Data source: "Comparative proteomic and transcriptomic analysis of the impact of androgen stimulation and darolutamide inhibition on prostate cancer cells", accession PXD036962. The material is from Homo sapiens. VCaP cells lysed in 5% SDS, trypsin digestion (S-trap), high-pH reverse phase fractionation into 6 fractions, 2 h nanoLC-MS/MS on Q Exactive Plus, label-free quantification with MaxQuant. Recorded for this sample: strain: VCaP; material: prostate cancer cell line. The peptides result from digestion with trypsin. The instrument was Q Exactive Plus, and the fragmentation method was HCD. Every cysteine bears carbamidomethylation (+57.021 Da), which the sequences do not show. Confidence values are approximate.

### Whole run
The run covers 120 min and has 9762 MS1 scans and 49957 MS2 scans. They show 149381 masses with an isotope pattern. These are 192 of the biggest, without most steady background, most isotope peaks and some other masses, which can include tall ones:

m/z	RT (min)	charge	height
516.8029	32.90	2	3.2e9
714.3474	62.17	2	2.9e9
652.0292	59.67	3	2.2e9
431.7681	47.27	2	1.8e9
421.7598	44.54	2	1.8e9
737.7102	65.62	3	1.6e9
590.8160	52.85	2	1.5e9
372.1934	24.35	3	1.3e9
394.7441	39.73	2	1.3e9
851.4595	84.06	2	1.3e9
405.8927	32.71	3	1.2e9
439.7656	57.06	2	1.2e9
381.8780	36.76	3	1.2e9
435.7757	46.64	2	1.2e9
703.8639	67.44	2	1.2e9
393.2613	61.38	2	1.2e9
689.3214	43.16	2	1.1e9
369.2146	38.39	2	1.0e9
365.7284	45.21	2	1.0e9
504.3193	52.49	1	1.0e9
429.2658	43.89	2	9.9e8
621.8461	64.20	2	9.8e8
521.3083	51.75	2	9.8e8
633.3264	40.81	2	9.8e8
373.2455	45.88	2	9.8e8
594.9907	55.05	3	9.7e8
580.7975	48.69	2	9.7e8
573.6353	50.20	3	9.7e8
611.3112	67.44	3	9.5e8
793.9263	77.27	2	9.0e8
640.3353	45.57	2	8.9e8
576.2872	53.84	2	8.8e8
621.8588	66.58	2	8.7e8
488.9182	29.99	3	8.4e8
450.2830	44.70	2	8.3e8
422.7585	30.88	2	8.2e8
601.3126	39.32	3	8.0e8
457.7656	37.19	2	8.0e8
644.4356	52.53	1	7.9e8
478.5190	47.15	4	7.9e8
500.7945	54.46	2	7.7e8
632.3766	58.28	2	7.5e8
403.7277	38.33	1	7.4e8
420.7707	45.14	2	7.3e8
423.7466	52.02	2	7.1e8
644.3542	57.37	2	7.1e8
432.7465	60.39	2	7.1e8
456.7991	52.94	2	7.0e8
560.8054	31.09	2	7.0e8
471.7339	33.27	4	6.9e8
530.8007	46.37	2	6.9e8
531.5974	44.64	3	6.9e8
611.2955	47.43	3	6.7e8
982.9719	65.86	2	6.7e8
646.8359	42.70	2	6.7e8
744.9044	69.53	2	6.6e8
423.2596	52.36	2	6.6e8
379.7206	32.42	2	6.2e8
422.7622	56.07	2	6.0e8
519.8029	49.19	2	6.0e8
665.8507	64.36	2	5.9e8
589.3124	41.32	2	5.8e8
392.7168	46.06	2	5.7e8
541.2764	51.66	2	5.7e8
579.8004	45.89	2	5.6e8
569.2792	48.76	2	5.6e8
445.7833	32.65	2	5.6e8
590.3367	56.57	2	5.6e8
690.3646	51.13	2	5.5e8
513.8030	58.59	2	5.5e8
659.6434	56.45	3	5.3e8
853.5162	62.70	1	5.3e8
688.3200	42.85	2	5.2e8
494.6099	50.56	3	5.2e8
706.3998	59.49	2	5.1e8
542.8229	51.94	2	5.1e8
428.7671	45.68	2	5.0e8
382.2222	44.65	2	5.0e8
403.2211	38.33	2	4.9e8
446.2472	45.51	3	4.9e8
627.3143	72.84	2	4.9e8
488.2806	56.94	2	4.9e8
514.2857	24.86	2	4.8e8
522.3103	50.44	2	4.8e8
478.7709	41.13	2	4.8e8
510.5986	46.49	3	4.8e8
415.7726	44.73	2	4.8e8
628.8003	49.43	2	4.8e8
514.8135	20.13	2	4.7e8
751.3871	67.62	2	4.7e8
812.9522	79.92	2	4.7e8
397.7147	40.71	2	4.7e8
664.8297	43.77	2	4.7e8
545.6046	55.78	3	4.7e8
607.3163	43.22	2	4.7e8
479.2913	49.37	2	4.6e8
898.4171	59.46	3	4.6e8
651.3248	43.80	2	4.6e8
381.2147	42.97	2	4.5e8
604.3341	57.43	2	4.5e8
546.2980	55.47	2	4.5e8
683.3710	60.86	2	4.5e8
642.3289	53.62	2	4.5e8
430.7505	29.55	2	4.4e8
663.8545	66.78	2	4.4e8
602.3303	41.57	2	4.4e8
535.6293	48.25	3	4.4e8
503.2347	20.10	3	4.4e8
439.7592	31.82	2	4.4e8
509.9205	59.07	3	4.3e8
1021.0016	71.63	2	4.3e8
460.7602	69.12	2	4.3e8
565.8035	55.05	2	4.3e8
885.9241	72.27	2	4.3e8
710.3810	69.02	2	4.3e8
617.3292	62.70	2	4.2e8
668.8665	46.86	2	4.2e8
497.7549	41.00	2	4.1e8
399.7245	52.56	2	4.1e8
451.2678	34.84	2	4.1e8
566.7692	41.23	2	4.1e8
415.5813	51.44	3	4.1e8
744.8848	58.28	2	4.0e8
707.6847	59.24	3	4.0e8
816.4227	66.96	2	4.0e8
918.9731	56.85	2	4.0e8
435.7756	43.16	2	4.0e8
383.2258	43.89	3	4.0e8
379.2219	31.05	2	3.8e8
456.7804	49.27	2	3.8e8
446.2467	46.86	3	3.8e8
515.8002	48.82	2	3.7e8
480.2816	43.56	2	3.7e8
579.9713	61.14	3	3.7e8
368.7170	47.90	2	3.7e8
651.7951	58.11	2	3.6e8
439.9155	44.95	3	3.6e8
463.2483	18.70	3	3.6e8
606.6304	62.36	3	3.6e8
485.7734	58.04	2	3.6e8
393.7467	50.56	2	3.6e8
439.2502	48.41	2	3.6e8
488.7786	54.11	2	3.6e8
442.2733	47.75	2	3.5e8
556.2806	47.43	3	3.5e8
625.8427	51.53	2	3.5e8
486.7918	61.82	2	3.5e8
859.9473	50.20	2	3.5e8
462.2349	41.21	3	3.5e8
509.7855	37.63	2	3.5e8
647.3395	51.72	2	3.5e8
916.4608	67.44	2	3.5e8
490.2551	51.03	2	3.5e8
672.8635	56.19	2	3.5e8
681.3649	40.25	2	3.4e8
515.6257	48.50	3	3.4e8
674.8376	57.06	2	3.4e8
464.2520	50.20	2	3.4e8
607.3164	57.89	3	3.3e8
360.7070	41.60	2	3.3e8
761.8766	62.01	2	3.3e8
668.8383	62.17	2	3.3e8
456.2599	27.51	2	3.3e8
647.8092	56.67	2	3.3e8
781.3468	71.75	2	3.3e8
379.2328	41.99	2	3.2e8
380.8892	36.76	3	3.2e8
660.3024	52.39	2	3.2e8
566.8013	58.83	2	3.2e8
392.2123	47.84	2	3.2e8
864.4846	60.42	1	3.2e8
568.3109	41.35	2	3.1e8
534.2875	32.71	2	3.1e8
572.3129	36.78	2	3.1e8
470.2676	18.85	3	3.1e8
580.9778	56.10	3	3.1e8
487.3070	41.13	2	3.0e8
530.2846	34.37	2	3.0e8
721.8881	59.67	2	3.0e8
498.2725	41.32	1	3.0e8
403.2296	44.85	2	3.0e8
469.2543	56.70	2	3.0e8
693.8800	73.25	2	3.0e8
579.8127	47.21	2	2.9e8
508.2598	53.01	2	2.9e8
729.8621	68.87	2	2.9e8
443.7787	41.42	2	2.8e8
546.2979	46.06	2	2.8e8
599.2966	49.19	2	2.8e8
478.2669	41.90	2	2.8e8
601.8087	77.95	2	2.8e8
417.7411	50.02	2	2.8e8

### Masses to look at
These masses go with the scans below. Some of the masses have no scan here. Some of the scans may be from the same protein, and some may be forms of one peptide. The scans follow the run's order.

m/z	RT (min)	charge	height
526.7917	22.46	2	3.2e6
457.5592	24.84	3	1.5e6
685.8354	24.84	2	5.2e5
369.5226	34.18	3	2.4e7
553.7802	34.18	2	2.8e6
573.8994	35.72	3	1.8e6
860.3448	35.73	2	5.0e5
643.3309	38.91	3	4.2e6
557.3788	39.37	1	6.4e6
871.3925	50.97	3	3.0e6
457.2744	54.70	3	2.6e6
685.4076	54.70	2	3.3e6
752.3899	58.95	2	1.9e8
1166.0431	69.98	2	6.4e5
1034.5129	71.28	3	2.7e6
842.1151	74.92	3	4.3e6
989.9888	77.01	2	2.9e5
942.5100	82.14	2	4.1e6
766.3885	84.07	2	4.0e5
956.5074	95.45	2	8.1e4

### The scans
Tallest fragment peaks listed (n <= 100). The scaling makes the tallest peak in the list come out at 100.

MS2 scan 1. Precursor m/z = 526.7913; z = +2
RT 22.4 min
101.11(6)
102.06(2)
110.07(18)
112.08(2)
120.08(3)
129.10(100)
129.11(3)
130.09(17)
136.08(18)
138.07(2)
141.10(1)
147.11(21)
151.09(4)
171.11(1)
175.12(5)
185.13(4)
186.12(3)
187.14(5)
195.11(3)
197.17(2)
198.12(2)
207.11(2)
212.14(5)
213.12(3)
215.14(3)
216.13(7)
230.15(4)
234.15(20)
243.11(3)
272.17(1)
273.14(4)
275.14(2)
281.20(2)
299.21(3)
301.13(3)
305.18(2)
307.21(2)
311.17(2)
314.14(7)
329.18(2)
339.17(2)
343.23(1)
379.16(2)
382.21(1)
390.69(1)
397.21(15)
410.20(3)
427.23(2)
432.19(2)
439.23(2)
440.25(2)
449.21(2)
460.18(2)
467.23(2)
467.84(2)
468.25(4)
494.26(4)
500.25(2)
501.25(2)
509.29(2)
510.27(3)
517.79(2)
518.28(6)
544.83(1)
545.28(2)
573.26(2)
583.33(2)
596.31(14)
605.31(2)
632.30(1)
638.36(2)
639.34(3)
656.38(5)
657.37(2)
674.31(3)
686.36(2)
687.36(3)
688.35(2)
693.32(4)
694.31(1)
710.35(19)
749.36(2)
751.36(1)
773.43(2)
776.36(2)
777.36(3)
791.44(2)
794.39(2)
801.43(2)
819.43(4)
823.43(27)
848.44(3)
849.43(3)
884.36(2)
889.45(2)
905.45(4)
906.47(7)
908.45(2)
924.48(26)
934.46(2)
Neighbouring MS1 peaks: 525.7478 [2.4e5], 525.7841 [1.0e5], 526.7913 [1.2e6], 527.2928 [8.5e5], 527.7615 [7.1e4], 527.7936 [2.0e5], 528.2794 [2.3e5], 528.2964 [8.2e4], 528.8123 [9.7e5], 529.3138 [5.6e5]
Interpretation: KTLNAGAYSK - high, 99%
Annotation:
a1 101.11
y1-H2O 129.10
y1-NH3 130.09
imm(Y) 136.08
y1 147.11
internal TL-CO 187.14
b2-H2O 212.14
b2-NH3 213.12
internal TL 215.14
y2-H2O 216.13
b2 230.15
y2 234.15
internal NAG 243.11
internal TLN-H2O 311.17
internal NAGA 314.14
internal TLN 329.18
b3 343.23
internal GAYS 379.16
y3 397.21
b4-NH3 440.25
y4 468.25
parent-H2O++ 517.79
parent-NH3++ 518.28
y6 596.31
b7-H2O 638.36
b7-NH3 639.34
b7 656.38
y7-NH3 693.32
y7 710.35
a8 791.44
b8-H2O 801.43
b8 819.43
y8 823.43
b9-NH3 889.45
b9 906.47
y9 924.48

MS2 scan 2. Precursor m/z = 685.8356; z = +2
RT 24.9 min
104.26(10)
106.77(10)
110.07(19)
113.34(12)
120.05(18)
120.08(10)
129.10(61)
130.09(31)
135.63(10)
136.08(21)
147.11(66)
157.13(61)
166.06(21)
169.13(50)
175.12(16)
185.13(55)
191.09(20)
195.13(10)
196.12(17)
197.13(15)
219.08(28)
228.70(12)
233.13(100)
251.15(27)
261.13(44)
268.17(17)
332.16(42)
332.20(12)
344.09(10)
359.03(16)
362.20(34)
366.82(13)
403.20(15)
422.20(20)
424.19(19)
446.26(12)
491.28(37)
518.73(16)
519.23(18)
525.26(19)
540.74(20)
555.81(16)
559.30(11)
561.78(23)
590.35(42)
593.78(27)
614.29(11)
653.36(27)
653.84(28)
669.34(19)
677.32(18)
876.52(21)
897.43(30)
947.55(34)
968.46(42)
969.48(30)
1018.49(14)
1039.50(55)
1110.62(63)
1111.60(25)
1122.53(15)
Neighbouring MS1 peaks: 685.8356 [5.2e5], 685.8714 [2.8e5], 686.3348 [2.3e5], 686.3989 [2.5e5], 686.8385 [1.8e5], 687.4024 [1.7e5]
Interpretation: ALM[Oxidation]AAEDKYSQK - high, 99%
Annotation:
y1-H2O 129.10
y1-NH3 130.09
imm(Y) 136.08
y1 147.11
a2 157.13
b2 185.13
b3-CH4SO 268.17
b3 332.16
y3 362.20
b4 403.20
y4 525.26
y10-CH4SO++ 561.78
y10++ 593.78
y5 653.36
parent-NH3++ 677.32
y7 897.43
y9 1039.50

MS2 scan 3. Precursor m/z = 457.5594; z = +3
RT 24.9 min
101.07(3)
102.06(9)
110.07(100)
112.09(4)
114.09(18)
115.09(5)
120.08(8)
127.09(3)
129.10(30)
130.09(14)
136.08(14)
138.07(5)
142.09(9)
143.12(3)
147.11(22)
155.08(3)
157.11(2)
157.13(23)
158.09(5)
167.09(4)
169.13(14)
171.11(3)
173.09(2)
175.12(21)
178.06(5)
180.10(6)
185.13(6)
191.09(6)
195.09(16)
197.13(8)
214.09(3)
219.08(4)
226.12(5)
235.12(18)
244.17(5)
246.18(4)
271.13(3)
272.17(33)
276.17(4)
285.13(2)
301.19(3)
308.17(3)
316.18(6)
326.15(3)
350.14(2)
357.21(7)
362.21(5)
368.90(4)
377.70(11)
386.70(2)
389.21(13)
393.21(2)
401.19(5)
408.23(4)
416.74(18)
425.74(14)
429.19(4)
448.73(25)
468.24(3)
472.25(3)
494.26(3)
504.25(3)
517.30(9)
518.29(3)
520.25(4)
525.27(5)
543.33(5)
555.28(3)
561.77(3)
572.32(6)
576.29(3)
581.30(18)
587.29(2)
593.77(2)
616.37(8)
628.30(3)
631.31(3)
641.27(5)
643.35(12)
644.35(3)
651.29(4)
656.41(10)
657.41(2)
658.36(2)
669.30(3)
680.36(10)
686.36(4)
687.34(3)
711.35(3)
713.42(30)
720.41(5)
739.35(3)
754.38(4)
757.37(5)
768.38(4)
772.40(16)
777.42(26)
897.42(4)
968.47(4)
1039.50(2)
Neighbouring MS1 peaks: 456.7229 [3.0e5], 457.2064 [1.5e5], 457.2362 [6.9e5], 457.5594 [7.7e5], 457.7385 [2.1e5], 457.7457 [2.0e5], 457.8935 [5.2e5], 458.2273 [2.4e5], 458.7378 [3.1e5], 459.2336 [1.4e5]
Same neutral mass as scan 2, in a different charge state and at about the same time. The peaks in common include that scan's b2, y1, y3, y4, y7, y9 and y10++.
Interpretation: ALM[Oxidation]AAEDKYSQK - fairly high, 90%
Annotation:
imm(Q) 101.07
imm(E) 102.06
y1-H2O 129.10
y1-NH3 130.09
imm(Y) 136.08
y1 147.11
a2 157.13
y3-NH3++ 173.09
b2 185.13
y3 362.21
y9++ 520.25
y4 525.27
y10-CH4SO++ 561.77
y10++ 593.77
y6 768.38
y7 897.42
y8 968.47
y9 1039.50

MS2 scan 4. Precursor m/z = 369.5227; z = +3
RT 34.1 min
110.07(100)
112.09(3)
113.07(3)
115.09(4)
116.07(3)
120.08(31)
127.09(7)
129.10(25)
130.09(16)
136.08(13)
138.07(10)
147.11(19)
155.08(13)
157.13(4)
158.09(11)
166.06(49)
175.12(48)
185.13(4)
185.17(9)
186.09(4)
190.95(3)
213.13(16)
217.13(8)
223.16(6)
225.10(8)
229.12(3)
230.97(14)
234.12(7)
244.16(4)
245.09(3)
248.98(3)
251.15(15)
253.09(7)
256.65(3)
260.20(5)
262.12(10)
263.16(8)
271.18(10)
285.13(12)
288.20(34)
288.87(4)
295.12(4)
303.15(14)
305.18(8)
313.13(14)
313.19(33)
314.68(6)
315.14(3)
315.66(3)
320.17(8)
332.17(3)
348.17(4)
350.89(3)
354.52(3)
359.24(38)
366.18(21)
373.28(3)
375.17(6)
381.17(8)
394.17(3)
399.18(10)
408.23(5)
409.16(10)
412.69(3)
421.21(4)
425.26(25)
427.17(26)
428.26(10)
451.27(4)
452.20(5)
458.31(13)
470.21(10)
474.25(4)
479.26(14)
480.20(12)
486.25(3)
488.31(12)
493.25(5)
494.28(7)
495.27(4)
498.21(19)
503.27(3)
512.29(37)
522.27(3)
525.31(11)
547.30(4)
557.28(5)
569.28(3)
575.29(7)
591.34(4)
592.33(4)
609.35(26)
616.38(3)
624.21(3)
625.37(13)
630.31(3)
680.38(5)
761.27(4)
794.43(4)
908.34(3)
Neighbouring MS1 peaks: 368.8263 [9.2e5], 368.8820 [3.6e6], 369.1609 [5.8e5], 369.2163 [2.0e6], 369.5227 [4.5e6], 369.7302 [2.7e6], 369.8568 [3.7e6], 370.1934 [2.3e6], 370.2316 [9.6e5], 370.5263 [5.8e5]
Interpretation: [Formyl]-HFNAPSHIR - fairly high, 90%
Annotation:
imm(H) 110.07
imm(R-NH3) 112.09
imm(F) 120.08
a1 138.07
y1-NH3 158.09
b1 166.06
y1 175.12
internal NA 186.09
y3++ 213.13
internal HI-CO 223.16
internal SH 225.10
internal FN-CO 234.12
internal HI 251.15
y4++ 256.65
internal FN 262.12
y2-NH3 271.18
a2 285.13
y2 288.20
b2-H2O 295.12
y5++ 305.18
b2 313.13
a3 399.18
y3-NH3 408.23
b3-H2O 409.16
y3 425.26
b3 427.17
a4 470.21
b4-H2O 480.20
y4-H2O 494.28
b4 498.21
y4 512.29
y5-H2O 591.34
y5-NH3 592.33
y5 609.35
y6 680.38
y7 794.43

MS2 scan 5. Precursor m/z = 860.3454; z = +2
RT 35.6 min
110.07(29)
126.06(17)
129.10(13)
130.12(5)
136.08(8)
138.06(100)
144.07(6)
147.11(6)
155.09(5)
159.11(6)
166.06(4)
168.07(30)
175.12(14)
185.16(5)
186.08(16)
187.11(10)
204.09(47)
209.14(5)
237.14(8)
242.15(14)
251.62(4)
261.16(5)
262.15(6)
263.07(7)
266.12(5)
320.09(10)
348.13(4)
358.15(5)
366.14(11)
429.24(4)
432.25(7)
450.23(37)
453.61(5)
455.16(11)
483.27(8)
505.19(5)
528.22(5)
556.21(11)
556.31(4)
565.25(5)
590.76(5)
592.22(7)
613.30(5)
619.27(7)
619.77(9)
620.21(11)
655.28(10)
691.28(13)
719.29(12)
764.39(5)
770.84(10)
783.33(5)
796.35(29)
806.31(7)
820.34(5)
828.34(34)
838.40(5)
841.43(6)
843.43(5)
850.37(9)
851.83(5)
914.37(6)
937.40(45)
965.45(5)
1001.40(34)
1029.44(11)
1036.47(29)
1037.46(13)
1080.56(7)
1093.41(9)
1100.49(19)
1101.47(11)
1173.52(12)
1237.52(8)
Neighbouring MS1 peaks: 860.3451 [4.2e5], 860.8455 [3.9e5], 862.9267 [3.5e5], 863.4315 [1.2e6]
Interpretation: DM[Oxidation]GYHVSMM[Oxidation]ADSTSR - fairly high, 90%; or DM[Oxidation]GYHVSM[Oxidation]MADSTSR - very low, 10%
These differ only in where the modification sits.
Annotation (first sequence):
imm(H) 110.07
imm(Y) 136.08
y1 175.12
y2 262.15
b2 263.07
b3 320.09
y4 450.23
internal M[Oxidation]GYH 505.19
b5-CH4SO 556.21
y5 565.25
a5 592.22
y11++ 619.27
y11++ isotope 619.77
b5 620.21
b6-CH4SO 655.28
a6 691.28
b6 719.29
y7 783.33
b7 806.31
parent-CH4SO++ 828.34
y8-CH4SO 850.37
parent-NH3++ 851.83
y8 914.37
y9-CH4SO 937.40
y9 1001.40
y10-CH4SO 1036.47
y10 1100.49
y11 1237.52

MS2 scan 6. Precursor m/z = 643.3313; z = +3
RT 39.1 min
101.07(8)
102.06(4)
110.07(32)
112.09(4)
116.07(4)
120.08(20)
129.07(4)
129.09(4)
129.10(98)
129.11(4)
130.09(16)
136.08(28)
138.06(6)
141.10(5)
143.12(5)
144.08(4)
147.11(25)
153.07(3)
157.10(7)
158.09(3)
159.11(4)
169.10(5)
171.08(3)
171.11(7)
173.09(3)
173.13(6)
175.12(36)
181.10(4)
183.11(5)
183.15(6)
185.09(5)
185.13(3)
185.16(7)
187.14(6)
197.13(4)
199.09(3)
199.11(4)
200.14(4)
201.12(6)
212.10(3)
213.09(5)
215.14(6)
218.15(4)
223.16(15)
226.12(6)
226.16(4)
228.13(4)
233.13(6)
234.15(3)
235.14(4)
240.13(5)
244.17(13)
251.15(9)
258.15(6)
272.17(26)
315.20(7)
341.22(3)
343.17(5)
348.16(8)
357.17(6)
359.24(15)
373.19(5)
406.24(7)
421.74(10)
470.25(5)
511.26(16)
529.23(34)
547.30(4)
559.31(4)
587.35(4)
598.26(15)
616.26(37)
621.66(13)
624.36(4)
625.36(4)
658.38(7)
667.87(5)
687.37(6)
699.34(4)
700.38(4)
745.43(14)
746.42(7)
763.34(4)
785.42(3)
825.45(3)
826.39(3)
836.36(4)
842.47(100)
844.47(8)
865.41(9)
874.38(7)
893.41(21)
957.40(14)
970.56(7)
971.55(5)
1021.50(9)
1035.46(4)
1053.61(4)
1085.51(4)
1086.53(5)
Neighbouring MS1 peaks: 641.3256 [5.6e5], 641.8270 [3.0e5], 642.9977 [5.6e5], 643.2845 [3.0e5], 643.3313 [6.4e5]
Interpretation: REQDSPPM[Oxidation]KPSALDAIR via the M+1 peak - high, 99%
Annotation:
imm(Q) 101.07
imm(E) 102.06
imm(R-NH3) 112.09
a1 129.11
y1-NH3 158.09
y1 175.12
b6-H2O++ 348.16
b6++ 357.17
y3 359.24
internal PM[Oxidation]K 373.19
y8++ 421.74
internal PPM[Oxidation]K 470.25
b4 529.23
y10++ 559.31
y5 587.35
b5-H2O 598.26
b5 616.26
parent-CH4SO+++ 621.66
y6 658.38
y7 745.43
y8-NH3 825.45
y8 842.47
b8-CH4SO 893.41
b8 957.40
y9 970.56
y10-CH4SO 1053.61
b9 1085.51

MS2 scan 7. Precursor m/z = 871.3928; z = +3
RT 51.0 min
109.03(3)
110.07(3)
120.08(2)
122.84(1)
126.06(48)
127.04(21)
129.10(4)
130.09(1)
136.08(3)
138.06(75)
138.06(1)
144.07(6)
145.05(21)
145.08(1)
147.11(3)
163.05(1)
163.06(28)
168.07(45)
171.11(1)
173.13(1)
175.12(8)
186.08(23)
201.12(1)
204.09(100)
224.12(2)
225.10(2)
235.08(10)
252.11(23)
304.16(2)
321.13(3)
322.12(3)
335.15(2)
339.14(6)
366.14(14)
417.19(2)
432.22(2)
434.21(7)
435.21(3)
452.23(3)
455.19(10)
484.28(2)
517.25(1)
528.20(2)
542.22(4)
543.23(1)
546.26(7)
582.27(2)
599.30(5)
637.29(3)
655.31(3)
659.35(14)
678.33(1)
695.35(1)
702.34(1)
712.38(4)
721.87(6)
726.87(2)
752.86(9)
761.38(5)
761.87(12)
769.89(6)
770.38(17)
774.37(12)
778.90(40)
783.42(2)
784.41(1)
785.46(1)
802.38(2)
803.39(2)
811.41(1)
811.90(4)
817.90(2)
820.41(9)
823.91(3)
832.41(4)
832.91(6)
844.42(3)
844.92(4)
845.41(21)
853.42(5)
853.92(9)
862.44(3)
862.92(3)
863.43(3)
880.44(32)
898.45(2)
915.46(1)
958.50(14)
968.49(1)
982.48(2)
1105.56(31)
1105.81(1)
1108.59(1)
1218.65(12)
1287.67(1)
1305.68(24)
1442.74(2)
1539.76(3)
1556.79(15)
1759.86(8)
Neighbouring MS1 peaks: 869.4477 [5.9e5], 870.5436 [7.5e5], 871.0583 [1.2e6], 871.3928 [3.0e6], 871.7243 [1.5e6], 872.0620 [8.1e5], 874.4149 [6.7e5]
Interpretation: N[Glycan:HexNAc2Hex4]HSIFLADINQER via the M+1 peak - fairly high, 90%
Annotation:
imm(H) 110.07
imm(F) 120.08
HexNAc fragment 138.06
HexNAc fragment 144.07
HexNAc-2H2O 168.07
internal SI-CO 173.13
y1 175.12
HexNAc-H2O 186.08
internal SI 201.12
HexNAc 204.09
a2 224.12
internal HS 225.10
b2-NH3 235.08
b2 252.11
y2 304.16
b3-H2O 321.13
b3-NH3 322.12
b3 339.14
HexHexNAc 366.14
y3 432.22
b4-H2O 434.21
b4 452.23
Hex2HexNAc 528.20
y4 546.26
b5-NH3 582.27
b5 599.30
y5 659.35
b6-NH3 695.35
b6 712.38
y12++ 721.87
y6 774.37
Y0++ 778.90
b7 783.42
y7 845.41
b8-H2O 880.44
b8 898.45
y8 958.50
y9 1105.56
y10 1218.65
y11-H2O 1287.67
y11 1305.68
y12 1442.74
Y0 1556.79
Y1 1759.86

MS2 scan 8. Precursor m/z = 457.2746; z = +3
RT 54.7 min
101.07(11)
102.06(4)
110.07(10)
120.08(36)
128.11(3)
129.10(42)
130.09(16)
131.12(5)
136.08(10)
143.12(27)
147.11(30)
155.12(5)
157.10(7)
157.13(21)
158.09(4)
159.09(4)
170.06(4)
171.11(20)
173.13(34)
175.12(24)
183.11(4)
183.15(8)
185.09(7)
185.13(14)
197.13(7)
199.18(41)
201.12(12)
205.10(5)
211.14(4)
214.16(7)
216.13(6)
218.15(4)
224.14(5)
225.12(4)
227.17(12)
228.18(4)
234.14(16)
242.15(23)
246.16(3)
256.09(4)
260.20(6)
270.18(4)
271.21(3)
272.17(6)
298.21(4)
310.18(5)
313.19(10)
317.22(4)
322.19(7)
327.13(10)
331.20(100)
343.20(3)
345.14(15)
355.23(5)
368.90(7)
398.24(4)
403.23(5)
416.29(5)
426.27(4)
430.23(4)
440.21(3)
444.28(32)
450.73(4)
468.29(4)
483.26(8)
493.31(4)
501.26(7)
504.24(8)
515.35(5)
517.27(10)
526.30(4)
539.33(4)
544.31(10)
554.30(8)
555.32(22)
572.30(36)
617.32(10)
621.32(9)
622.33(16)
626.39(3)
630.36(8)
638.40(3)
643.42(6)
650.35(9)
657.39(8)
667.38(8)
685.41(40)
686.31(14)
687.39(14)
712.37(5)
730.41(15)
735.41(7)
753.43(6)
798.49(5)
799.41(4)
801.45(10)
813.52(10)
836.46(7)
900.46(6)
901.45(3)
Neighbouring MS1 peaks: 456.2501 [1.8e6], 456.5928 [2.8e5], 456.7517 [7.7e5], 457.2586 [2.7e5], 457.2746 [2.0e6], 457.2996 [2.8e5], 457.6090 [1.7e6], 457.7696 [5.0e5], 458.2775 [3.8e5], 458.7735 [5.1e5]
Interpretation: KVN[Deamidated]GTAIIQLPSK - fairly high, 95%
Annotation:
imm(Q) 101.07
y1-H2O 129.10
y1-NH3 130.09
y1 147.11
y3-H2O++ 157.10
b2-NH3 211.14
y2-H2O 216.13
y2 234.14
internal AII 298.21
y3-H2O 313.19
y3 331.20
b3 343.20
internal N[Deamidated]GTA 345.14
internal IIQ 355.23
y4-H2O 426.27
y4 444.28
b5-H2O 483.26
b5 501.26
a6 544.31
b6-H2O 554.30
y5-NH3 555.32
b6 572.30
b7-H2O 667.38

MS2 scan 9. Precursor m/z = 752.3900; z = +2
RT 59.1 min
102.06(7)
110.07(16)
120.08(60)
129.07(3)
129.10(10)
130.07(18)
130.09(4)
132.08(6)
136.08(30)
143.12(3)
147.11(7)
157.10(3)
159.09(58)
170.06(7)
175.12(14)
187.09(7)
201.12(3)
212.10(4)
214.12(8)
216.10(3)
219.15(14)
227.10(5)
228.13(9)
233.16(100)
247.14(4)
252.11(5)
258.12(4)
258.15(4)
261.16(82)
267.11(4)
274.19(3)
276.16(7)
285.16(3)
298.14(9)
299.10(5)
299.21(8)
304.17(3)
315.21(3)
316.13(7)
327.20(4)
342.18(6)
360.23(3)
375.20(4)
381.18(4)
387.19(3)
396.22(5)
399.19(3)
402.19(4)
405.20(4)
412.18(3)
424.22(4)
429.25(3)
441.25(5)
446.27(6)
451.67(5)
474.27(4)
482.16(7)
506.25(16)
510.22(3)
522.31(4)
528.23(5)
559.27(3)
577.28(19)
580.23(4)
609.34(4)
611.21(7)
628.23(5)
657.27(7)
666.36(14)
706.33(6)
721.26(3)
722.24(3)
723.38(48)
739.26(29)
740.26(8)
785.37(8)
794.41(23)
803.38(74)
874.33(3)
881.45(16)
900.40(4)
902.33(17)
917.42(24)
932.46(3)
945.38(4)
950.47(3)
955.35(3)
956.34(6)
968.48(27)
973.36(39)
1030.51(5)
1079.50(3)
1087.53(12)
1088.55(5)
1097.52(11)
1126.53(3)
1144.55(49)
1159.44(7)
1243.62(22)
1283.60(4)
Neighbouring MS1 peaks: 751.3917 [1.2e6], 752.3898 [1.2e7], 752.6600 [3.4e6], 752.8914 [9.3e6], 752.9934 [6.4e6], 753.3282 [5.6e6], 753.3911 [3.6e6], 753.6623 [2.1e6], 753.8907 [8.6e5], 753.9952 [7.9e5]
Interpretation: IFVGGLNPEATEEK - high, 99%
Annotation:
imm(E) 102.06
imm(F) 120.08
y1-H2O 129.10
y1-NH3 130.09
y1 147.11
internal VG 157.10
internal NP 212.10
internal VGG 214.12
internal FV-CO 219.15
internal PE 227.10
internal LN 228.13
a2 233.16
internal FV 247.14
y2-H2O 258.15
b2 261.16
y2 276.16
internal GLN 285.16
internal PEA 298.14
internal FVG 304.17
internal VGGL 327.20
internal GGLN 342.18
b3 360.23
y3-H2O 387.19
internal PEAT 399.19
y7++ 402.19
y3 405.20
internal NPEA 412.18
a5 446.27
b5 474.27
y4 506.25
internal PEATE 528.23
y5-H2O 559.27
y5 577.28
internal PEATEE 657.27
y7-H2O 785.37
y7 803.38
y8-NH3 900.40
y8 917.42
y9 1030.51
y10 1087.53
y11-H2O 1126.53
y11 1144.55
y12 1243.62

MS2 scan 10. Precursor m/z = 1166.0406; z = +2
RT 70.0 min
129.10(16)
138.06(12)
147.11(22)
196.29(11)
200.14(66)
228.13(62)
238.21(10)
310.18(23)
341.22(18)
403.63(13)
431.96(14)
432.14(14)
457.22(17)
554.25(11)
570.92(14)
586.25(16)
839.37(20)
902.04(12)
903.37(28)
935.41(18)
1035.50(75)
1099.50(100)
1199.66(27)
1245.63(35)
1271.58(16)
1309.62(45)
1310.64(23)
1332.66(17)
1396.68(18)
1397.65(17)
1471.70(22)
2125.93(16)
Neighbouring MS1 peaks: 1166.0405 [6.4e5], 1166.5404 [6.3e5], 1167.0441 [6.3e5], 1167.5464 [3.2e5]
Interpretation: NILDSDNYSPIPVTSEEM[Oxidation]YK - high, 99%
Annotation:
y1-H2O 129.10
y1 147.11
a2 200.14
b2 228.13
y2 310.18
b3 341.22
internal DSDN 432.14
y3 457.22
y4 586.25
y7 903.37
b8 935.41
y9-CH4SO 1035.50
y9 1099.50
y11 1309.62
y12 1396.68

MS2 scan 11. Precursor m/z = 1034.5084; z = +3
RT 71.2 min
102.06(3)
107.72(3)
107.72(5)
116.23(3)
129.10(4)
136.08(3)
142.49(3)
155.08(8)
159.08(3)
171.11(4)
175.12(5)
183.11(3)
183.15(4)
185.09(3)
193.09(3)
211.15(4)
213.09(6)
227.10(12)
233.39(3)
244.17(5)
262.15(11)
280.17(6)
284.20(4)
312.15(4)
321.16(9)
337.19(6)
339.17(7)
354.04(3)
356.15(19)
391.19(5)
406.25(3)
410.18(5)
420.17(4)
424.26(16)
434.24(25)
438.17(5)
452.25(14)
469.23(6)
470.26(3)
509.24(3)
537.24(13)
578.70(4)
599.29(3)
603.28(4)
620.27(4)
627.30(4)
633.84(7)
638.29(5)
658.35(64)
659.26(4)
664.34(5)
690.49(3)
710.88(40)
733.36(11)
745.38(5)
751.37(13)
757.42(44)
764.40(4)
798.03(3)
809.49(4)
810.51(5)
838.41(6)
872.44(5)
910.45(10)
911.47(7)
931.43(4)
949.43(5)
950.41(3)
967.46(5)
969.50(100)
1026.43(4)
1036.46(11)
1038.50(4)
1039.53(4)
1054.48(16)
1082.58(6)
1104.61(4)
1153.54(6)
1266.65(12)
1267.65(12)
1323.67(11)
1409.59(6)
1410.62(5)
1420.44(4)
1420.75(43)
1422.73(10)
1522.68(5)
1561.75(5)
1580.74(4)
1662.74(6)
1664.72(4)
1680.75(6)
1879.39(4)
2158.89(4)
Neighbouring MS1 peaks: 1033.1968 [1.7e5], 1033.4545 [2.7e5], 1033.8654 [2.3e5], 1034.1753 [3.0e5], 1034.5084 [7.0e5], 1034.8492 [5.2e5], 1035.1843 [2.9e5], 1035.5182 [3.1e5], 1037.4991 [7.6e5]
Interpretation: ENGHVTISESPEELGTPGPSLPDVPGIESR via the M+1 peak - high, 99%
Annotation:
a1 102.06
internal PG 155.08
internal GT 159.08
internal LG 171.11
y1 175.12
internal LP-CO 183.15
internal SP 185.09
internal LP 211.15
internal PD 213.09
internal PE 227.10
y2 262.15
internal PGPS 339.17
internal PEE 356.15
y3 391.19
a4 410.18
b4-H2O 420.17
b4 438.17
internal PGPSL 452.25
internal PEEL 469.23
a5 509.24
b5 537.24
b6-H2O 620.27
internal PEELGT 627.30
y12++ 633.84
b6 638.29
y6 658.35
y14++ 710.88
b7-H2O 733.36
b7 751.37
y7 757.42
b8 838.41
y8 872.44
b9-H2O 949.43
b9-NH3 950.41
b9 967.46
y9 969.50
b10-H2O 1036.46
b10 1054.48
y10 1082.58
y12 1266.65
y12 isotope 1267.65
y13 1323.67
b13 1409.59
y14 1420.75
b14 1522.68
b16-H2O 1662.74
b16 1680.75

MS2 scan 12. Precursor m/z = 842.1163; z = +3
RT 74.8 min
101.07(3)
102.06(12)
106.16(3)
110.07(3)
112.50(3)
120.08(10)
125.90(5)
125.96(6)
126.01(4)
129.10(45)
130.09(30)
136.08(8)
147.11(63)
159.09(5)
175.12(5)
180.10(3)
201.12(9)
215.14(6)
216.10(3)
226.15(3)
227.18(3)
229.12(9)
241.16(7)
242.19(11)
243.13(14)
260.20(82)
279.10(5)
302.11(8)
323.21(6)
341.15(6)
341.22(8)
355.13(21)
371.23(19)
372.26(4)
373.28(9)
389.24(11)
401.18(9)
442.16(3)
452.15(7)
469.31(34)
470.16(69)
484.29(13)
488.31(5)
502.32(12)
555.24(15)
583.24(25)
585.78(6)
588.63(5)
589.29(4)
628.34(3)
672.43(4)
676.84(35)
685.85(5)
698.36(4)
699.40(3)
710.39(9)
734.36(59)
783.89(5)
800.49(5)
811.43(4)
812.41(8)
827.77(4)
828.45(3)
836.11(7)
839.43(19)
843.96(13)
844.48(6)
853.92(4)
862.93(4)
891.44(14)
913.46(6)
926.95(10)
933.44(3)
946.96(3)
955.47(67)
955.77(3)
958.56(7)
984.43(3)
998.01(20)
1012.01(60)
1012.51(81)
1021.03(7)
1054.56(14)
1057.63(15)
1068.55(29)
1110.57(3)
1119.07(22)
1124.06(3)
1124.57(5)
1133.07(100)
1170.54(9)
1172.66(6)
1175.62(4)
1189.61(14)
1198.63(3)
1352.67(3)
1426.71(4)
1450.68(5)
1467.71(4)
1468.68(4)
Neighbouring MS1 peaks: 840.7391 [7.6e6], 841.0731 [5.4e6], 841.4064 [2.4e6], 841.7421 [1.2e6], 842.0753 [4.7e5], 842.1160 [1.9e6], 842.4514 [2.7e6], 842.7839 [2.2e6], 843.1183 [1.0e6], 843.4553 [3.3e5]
Interpretation: [Formyl]-IVSRPEELREDDVGTGAGLLEIK - low, 50%; or IVS[Formyl]RPEELREDDVGTGAGLLEIK - very low, 5%
These differ only in where the modification sits.
Annotation (first sequence):
imm(E) 102.06
y1-H2O 129.10
y1-NH3 130.09
y1 147.11
internal EL-CO 215.14
internal GTG 216.10
internal LL 227.18
b2 241.16
y2-H2O 242.19
internal EL 243.13
y2 260.20
y3-H2O 371.23
y3 389.24
internal RED 401.18
b4 484.29
y4 502.32
y6 672.43
b11++ 676.84
b6 710.39
b12++ 734.36
b13++ 783.89
y8 800.49
a7 811.43
b14++ 812.41
parent-H2O+++ 836.11
b7 839.43
b15-H2O++ 853.92
b15++ 862.93
b16++ 891.44
b17++ 926.95
b18-NH3++ 946.96
b18++ 955.47
y10 958.56
b19++ 1012.01
y19-NH3++ 1012.51
y19++ 1021.03
y11 1057.63
b20++ 1068.55
b21++ 1133.07
y12 1172.66
b22++ 1189.61
b11 1352.67
b12-NH3 1450.68
b12 1467.71

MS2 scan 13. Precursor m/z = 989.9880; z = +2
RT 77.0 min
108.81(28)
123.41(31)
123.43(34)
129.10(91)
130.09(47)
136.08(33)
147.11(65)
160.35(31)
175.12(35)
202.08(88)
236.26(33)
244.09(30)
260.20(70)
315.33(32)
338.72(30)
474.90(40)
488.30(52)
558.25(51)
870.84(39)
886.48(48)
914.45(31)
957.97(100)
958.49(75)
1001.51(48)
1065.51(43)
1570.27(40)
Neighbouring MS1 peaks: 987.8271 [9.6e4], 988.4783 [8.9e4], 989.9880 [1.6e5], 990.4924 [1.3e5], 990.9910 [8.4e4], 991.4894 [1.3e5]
Interpretation: SNENLDKIDM[Oxidation]SLDDIIK - fairly high, 90%
Annotation:
y1-H2O 129.10
y1-NH3 130.09
y1 147.11
b2 202.08
y2 260.20
y4 488.30
b5 558.25
y8-CH4SO 886.48
b8 914.45
y9-CH4SO 1001.51
y9 1065.51

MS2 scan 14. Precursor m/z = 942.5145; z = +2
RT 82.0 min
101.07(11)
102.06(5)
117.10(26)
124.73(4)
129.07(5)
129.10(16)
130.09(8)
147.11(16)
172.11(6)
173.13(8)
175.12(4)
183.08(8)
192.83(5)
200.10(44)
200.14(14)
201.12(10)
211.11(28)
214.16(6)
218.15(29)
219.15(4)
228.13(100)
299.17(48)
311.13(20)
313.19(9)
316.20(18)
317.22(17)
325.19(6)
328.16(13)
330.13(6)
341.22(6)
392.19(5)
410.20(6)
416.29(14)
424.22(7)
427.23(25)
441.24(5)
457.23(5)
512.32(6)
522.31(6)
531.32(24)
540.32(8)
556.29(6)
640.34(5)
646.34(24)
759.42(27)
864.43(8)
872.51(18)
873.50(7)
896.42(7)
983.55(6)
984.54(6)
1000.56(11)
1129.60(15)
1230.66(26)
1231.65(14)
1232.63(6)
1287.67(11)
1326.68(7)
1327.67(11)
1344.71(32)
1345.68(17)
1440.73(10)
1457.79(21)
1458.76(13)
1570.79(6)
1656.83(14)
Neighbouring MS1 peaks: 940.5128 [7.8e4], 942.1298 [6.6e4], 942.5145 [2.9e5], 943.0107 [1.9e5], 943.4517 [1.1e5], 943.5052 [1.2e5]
Interpretation: VQAQLNTEQLLDDVVAK - high, 99%
Annotation:
imm(Q) 101.07
imm(E) 102.06
y1-H2O 129.10
y1-NH3 130.09
y1 147.11
internal QA-CO 172.11
internal QA 200.10
a2 200.14
y2-NH3 201.12
b2-NH3 211.11
y2 218.15
b2 228.13
b3 299.17
internal AQL 313.19
y3 317.22
internal QAQ 328.16
internal DDV 330.13
b4-NH3 410.20
y4 416.29
b4 427.23
internal LLDD 457.23
a5 512.32
b5-H2O 522.31
y5 531.32
b5 540.32
y6 646.34
y7 759.42
y8 872.51
y9-NH3 983.55
y9 1000.56
y10 1129.60
y11 1230.66
y12-H2O 1326.68
y12-NH3 1327.67
y12 1344.71
y13 1457.79

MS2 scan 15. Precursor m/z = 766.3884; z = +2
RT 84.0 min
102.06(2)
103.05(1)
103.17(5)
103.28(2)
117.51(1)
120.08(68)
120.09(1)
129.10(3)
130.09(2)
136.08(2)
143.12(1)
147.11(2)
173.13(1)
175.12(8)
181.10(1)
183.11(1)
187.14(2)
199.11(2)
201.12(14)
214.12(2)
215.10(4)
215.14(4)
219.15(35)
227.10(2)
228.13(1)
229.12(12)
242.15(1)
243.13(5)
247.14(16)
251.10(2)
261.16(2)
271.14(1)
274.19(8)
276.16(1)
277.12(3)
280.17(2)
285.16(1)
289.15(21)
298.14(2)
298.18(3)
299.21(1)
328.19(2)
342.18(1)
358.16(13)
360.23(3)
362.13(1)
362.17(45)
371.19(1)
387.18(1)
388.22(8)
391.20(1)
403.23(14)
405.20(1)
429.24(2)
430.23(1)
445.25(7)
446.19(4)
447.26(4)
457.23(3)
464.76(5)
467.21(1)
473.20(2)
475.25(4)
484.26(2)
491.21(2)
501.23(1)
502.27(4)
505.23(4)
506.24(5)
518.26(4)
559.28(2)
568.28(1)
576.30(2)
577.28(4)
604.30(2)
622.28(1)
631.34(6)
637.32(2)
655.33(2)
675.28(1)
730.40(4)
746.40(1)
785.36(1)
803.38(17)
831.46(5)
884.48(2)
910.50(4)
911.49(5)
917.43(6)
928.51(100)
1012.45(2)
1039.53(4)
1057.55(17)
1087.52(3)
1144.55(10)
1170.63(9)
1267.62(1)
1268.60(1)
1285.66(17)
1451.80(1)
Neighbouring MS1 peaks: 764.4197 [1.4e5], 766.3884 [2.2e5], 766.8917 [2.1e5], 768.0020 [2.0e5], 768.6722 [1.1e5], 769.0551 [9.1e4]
Compared with scan 9, this peptide measures about 28.00 Da heavier. Shared peaks include that scan's y2, y3, y4, y5, y7, y8, y10 and y11. Shifted by that mass: that scan's b2 to 289.15, b3 to 388.22, b5 to 502.27.
Interpretation: [Formyl]-IFVGGLNPEATEEK - fairly high, 90%
Annotation:
imm(E) 102.06
imm(F) 120.08
y1-H2O 129.10
y1-NH3 130.09
y1 147.11
internal VGG 214.12
internal GGL 228.13
a2 261.16
b2-H2O 271.14
y2 276.16
internal GLN 285.16
b2 289.15
internal PEA 298.14
internal GGLN 342.18
a3 360.23
y3-H2O 387.18
b3 388.22
y3 405.20
b4 445.25
b5-H2O 484.26
b5 502.27
y4 506.24
y5-H2O 559.28
y5 577.28
y7-H2O 785.36
y7 803.38
y8 917.43
y10 1087.52
y11 1144.55

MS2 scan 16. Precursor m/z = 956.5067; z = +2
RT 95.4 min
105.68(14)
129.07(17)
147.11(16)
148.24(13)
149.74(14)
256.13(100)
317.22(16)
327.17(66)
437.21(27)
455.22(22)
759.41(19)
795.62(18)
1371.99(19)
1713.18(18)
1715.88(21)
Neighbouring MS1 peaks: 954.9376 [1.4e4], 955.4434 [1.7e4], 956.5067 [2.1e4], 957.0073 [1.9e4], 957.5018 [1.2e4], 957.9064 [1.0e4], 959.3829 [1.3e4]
Interpretation: [Formyl]-VQAQLNTEQLLDDVVAK - low, 40%
Annotation:
y1 147.11
b2 256.13
y3 317.22
b3 327.17
b4-H2O 437.21
b4 455.22
y7 759.41

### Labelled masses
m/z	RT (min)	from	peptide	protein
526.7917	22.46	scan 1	KTLNAGAYSK	PPT1
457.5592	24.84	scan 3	ALM[Oxidation]AAEDKYSQK	TPM1 (or a close relative)
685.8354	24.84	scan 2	ALM[Oxidation]AAEDKYSQK	TPM1 (or a close relative)
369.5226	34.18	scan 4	[Formyl]-HFNAPSHIR	RPL26
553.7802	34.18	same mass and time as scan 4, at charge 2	[Formyl]-HFNAPSHIR	RPL26
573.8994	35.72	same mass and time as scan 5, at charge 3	DM[Oxidation]GYHVSMM[Oxidation]ADSTSR (site uncertain)	ATP6V1A
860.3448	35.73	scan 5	DM[Oxidation]GYHVSMM[Oxidation]ADSTSR (site uncertain)	ATP6V1A
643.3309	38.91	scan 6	REQDSPPM[Oxidation]KPSALDAIR via the M+1 peak	RTN1
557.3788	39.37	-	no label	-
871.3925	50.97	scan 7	N[Glycan:HexNAc2Hex4]HSIFLADINQER via the M+1 peak	PPT1
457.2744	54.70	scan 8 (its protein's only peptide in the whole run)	KVN[Deamidated]GTAIIQLPSK	MRPL2 (rests on one peptide)
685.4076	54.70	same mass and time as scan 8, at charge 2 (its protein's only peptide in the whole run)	KVN[Deamidated]GTAIIQLPSK	MRPL2 (rests on one peptide)
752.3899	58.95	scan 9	IFVGGLNPEATEEK	a variant or close relative of HNRNPAB
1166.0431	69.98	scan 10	NILDSDNYSPIPVTSEEM[Oxidation]YK	EXOC6B
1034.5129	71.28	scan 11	ENGHVTISESPEELGTPGPSLPDVPGIESR via the M+1 peak	RTN1
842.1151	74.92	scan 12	[Formyl]-IVSRPEELREDDVGTGAGLLEIK (uncertain)	CCT3, if the peptide is right
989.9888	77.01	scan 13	SNENLDKIDM[Oxidation]SLDDIIK	FYTTD1
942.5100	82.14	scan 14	VQAQLNTEQLLDDVVAK	FYTTD1
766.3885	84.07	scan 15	[Formyl]-IFVGGLNPEATEEK	a variant or close relative of HNRNPAB
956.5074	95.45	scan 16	[Formyl]-VQAQLNTEQLLDDVVAK (only a guess)	FYTTD1, if the peptide is right

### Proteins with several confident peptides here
- Scans 1 and 7: 2 peptides of Palmitoyl-protein thioesterase 1 (PPT1, P50897). These scans cover residues 165-174 and 197-209 of its 306 residues.
- Scans 6 and 11: 2 peptides of Reticulon-1 (RTN1, Q16799). These scans cover residues 130-159 and 483-499 of its 776 residues.
- Scans 13 and 14: 2 peptides of UAP56-interacting factor (FYTTD1, Q96QD9). These scans cover residues 23-39 and 199-215 of its 318 residues. Scan 16 may belong here too.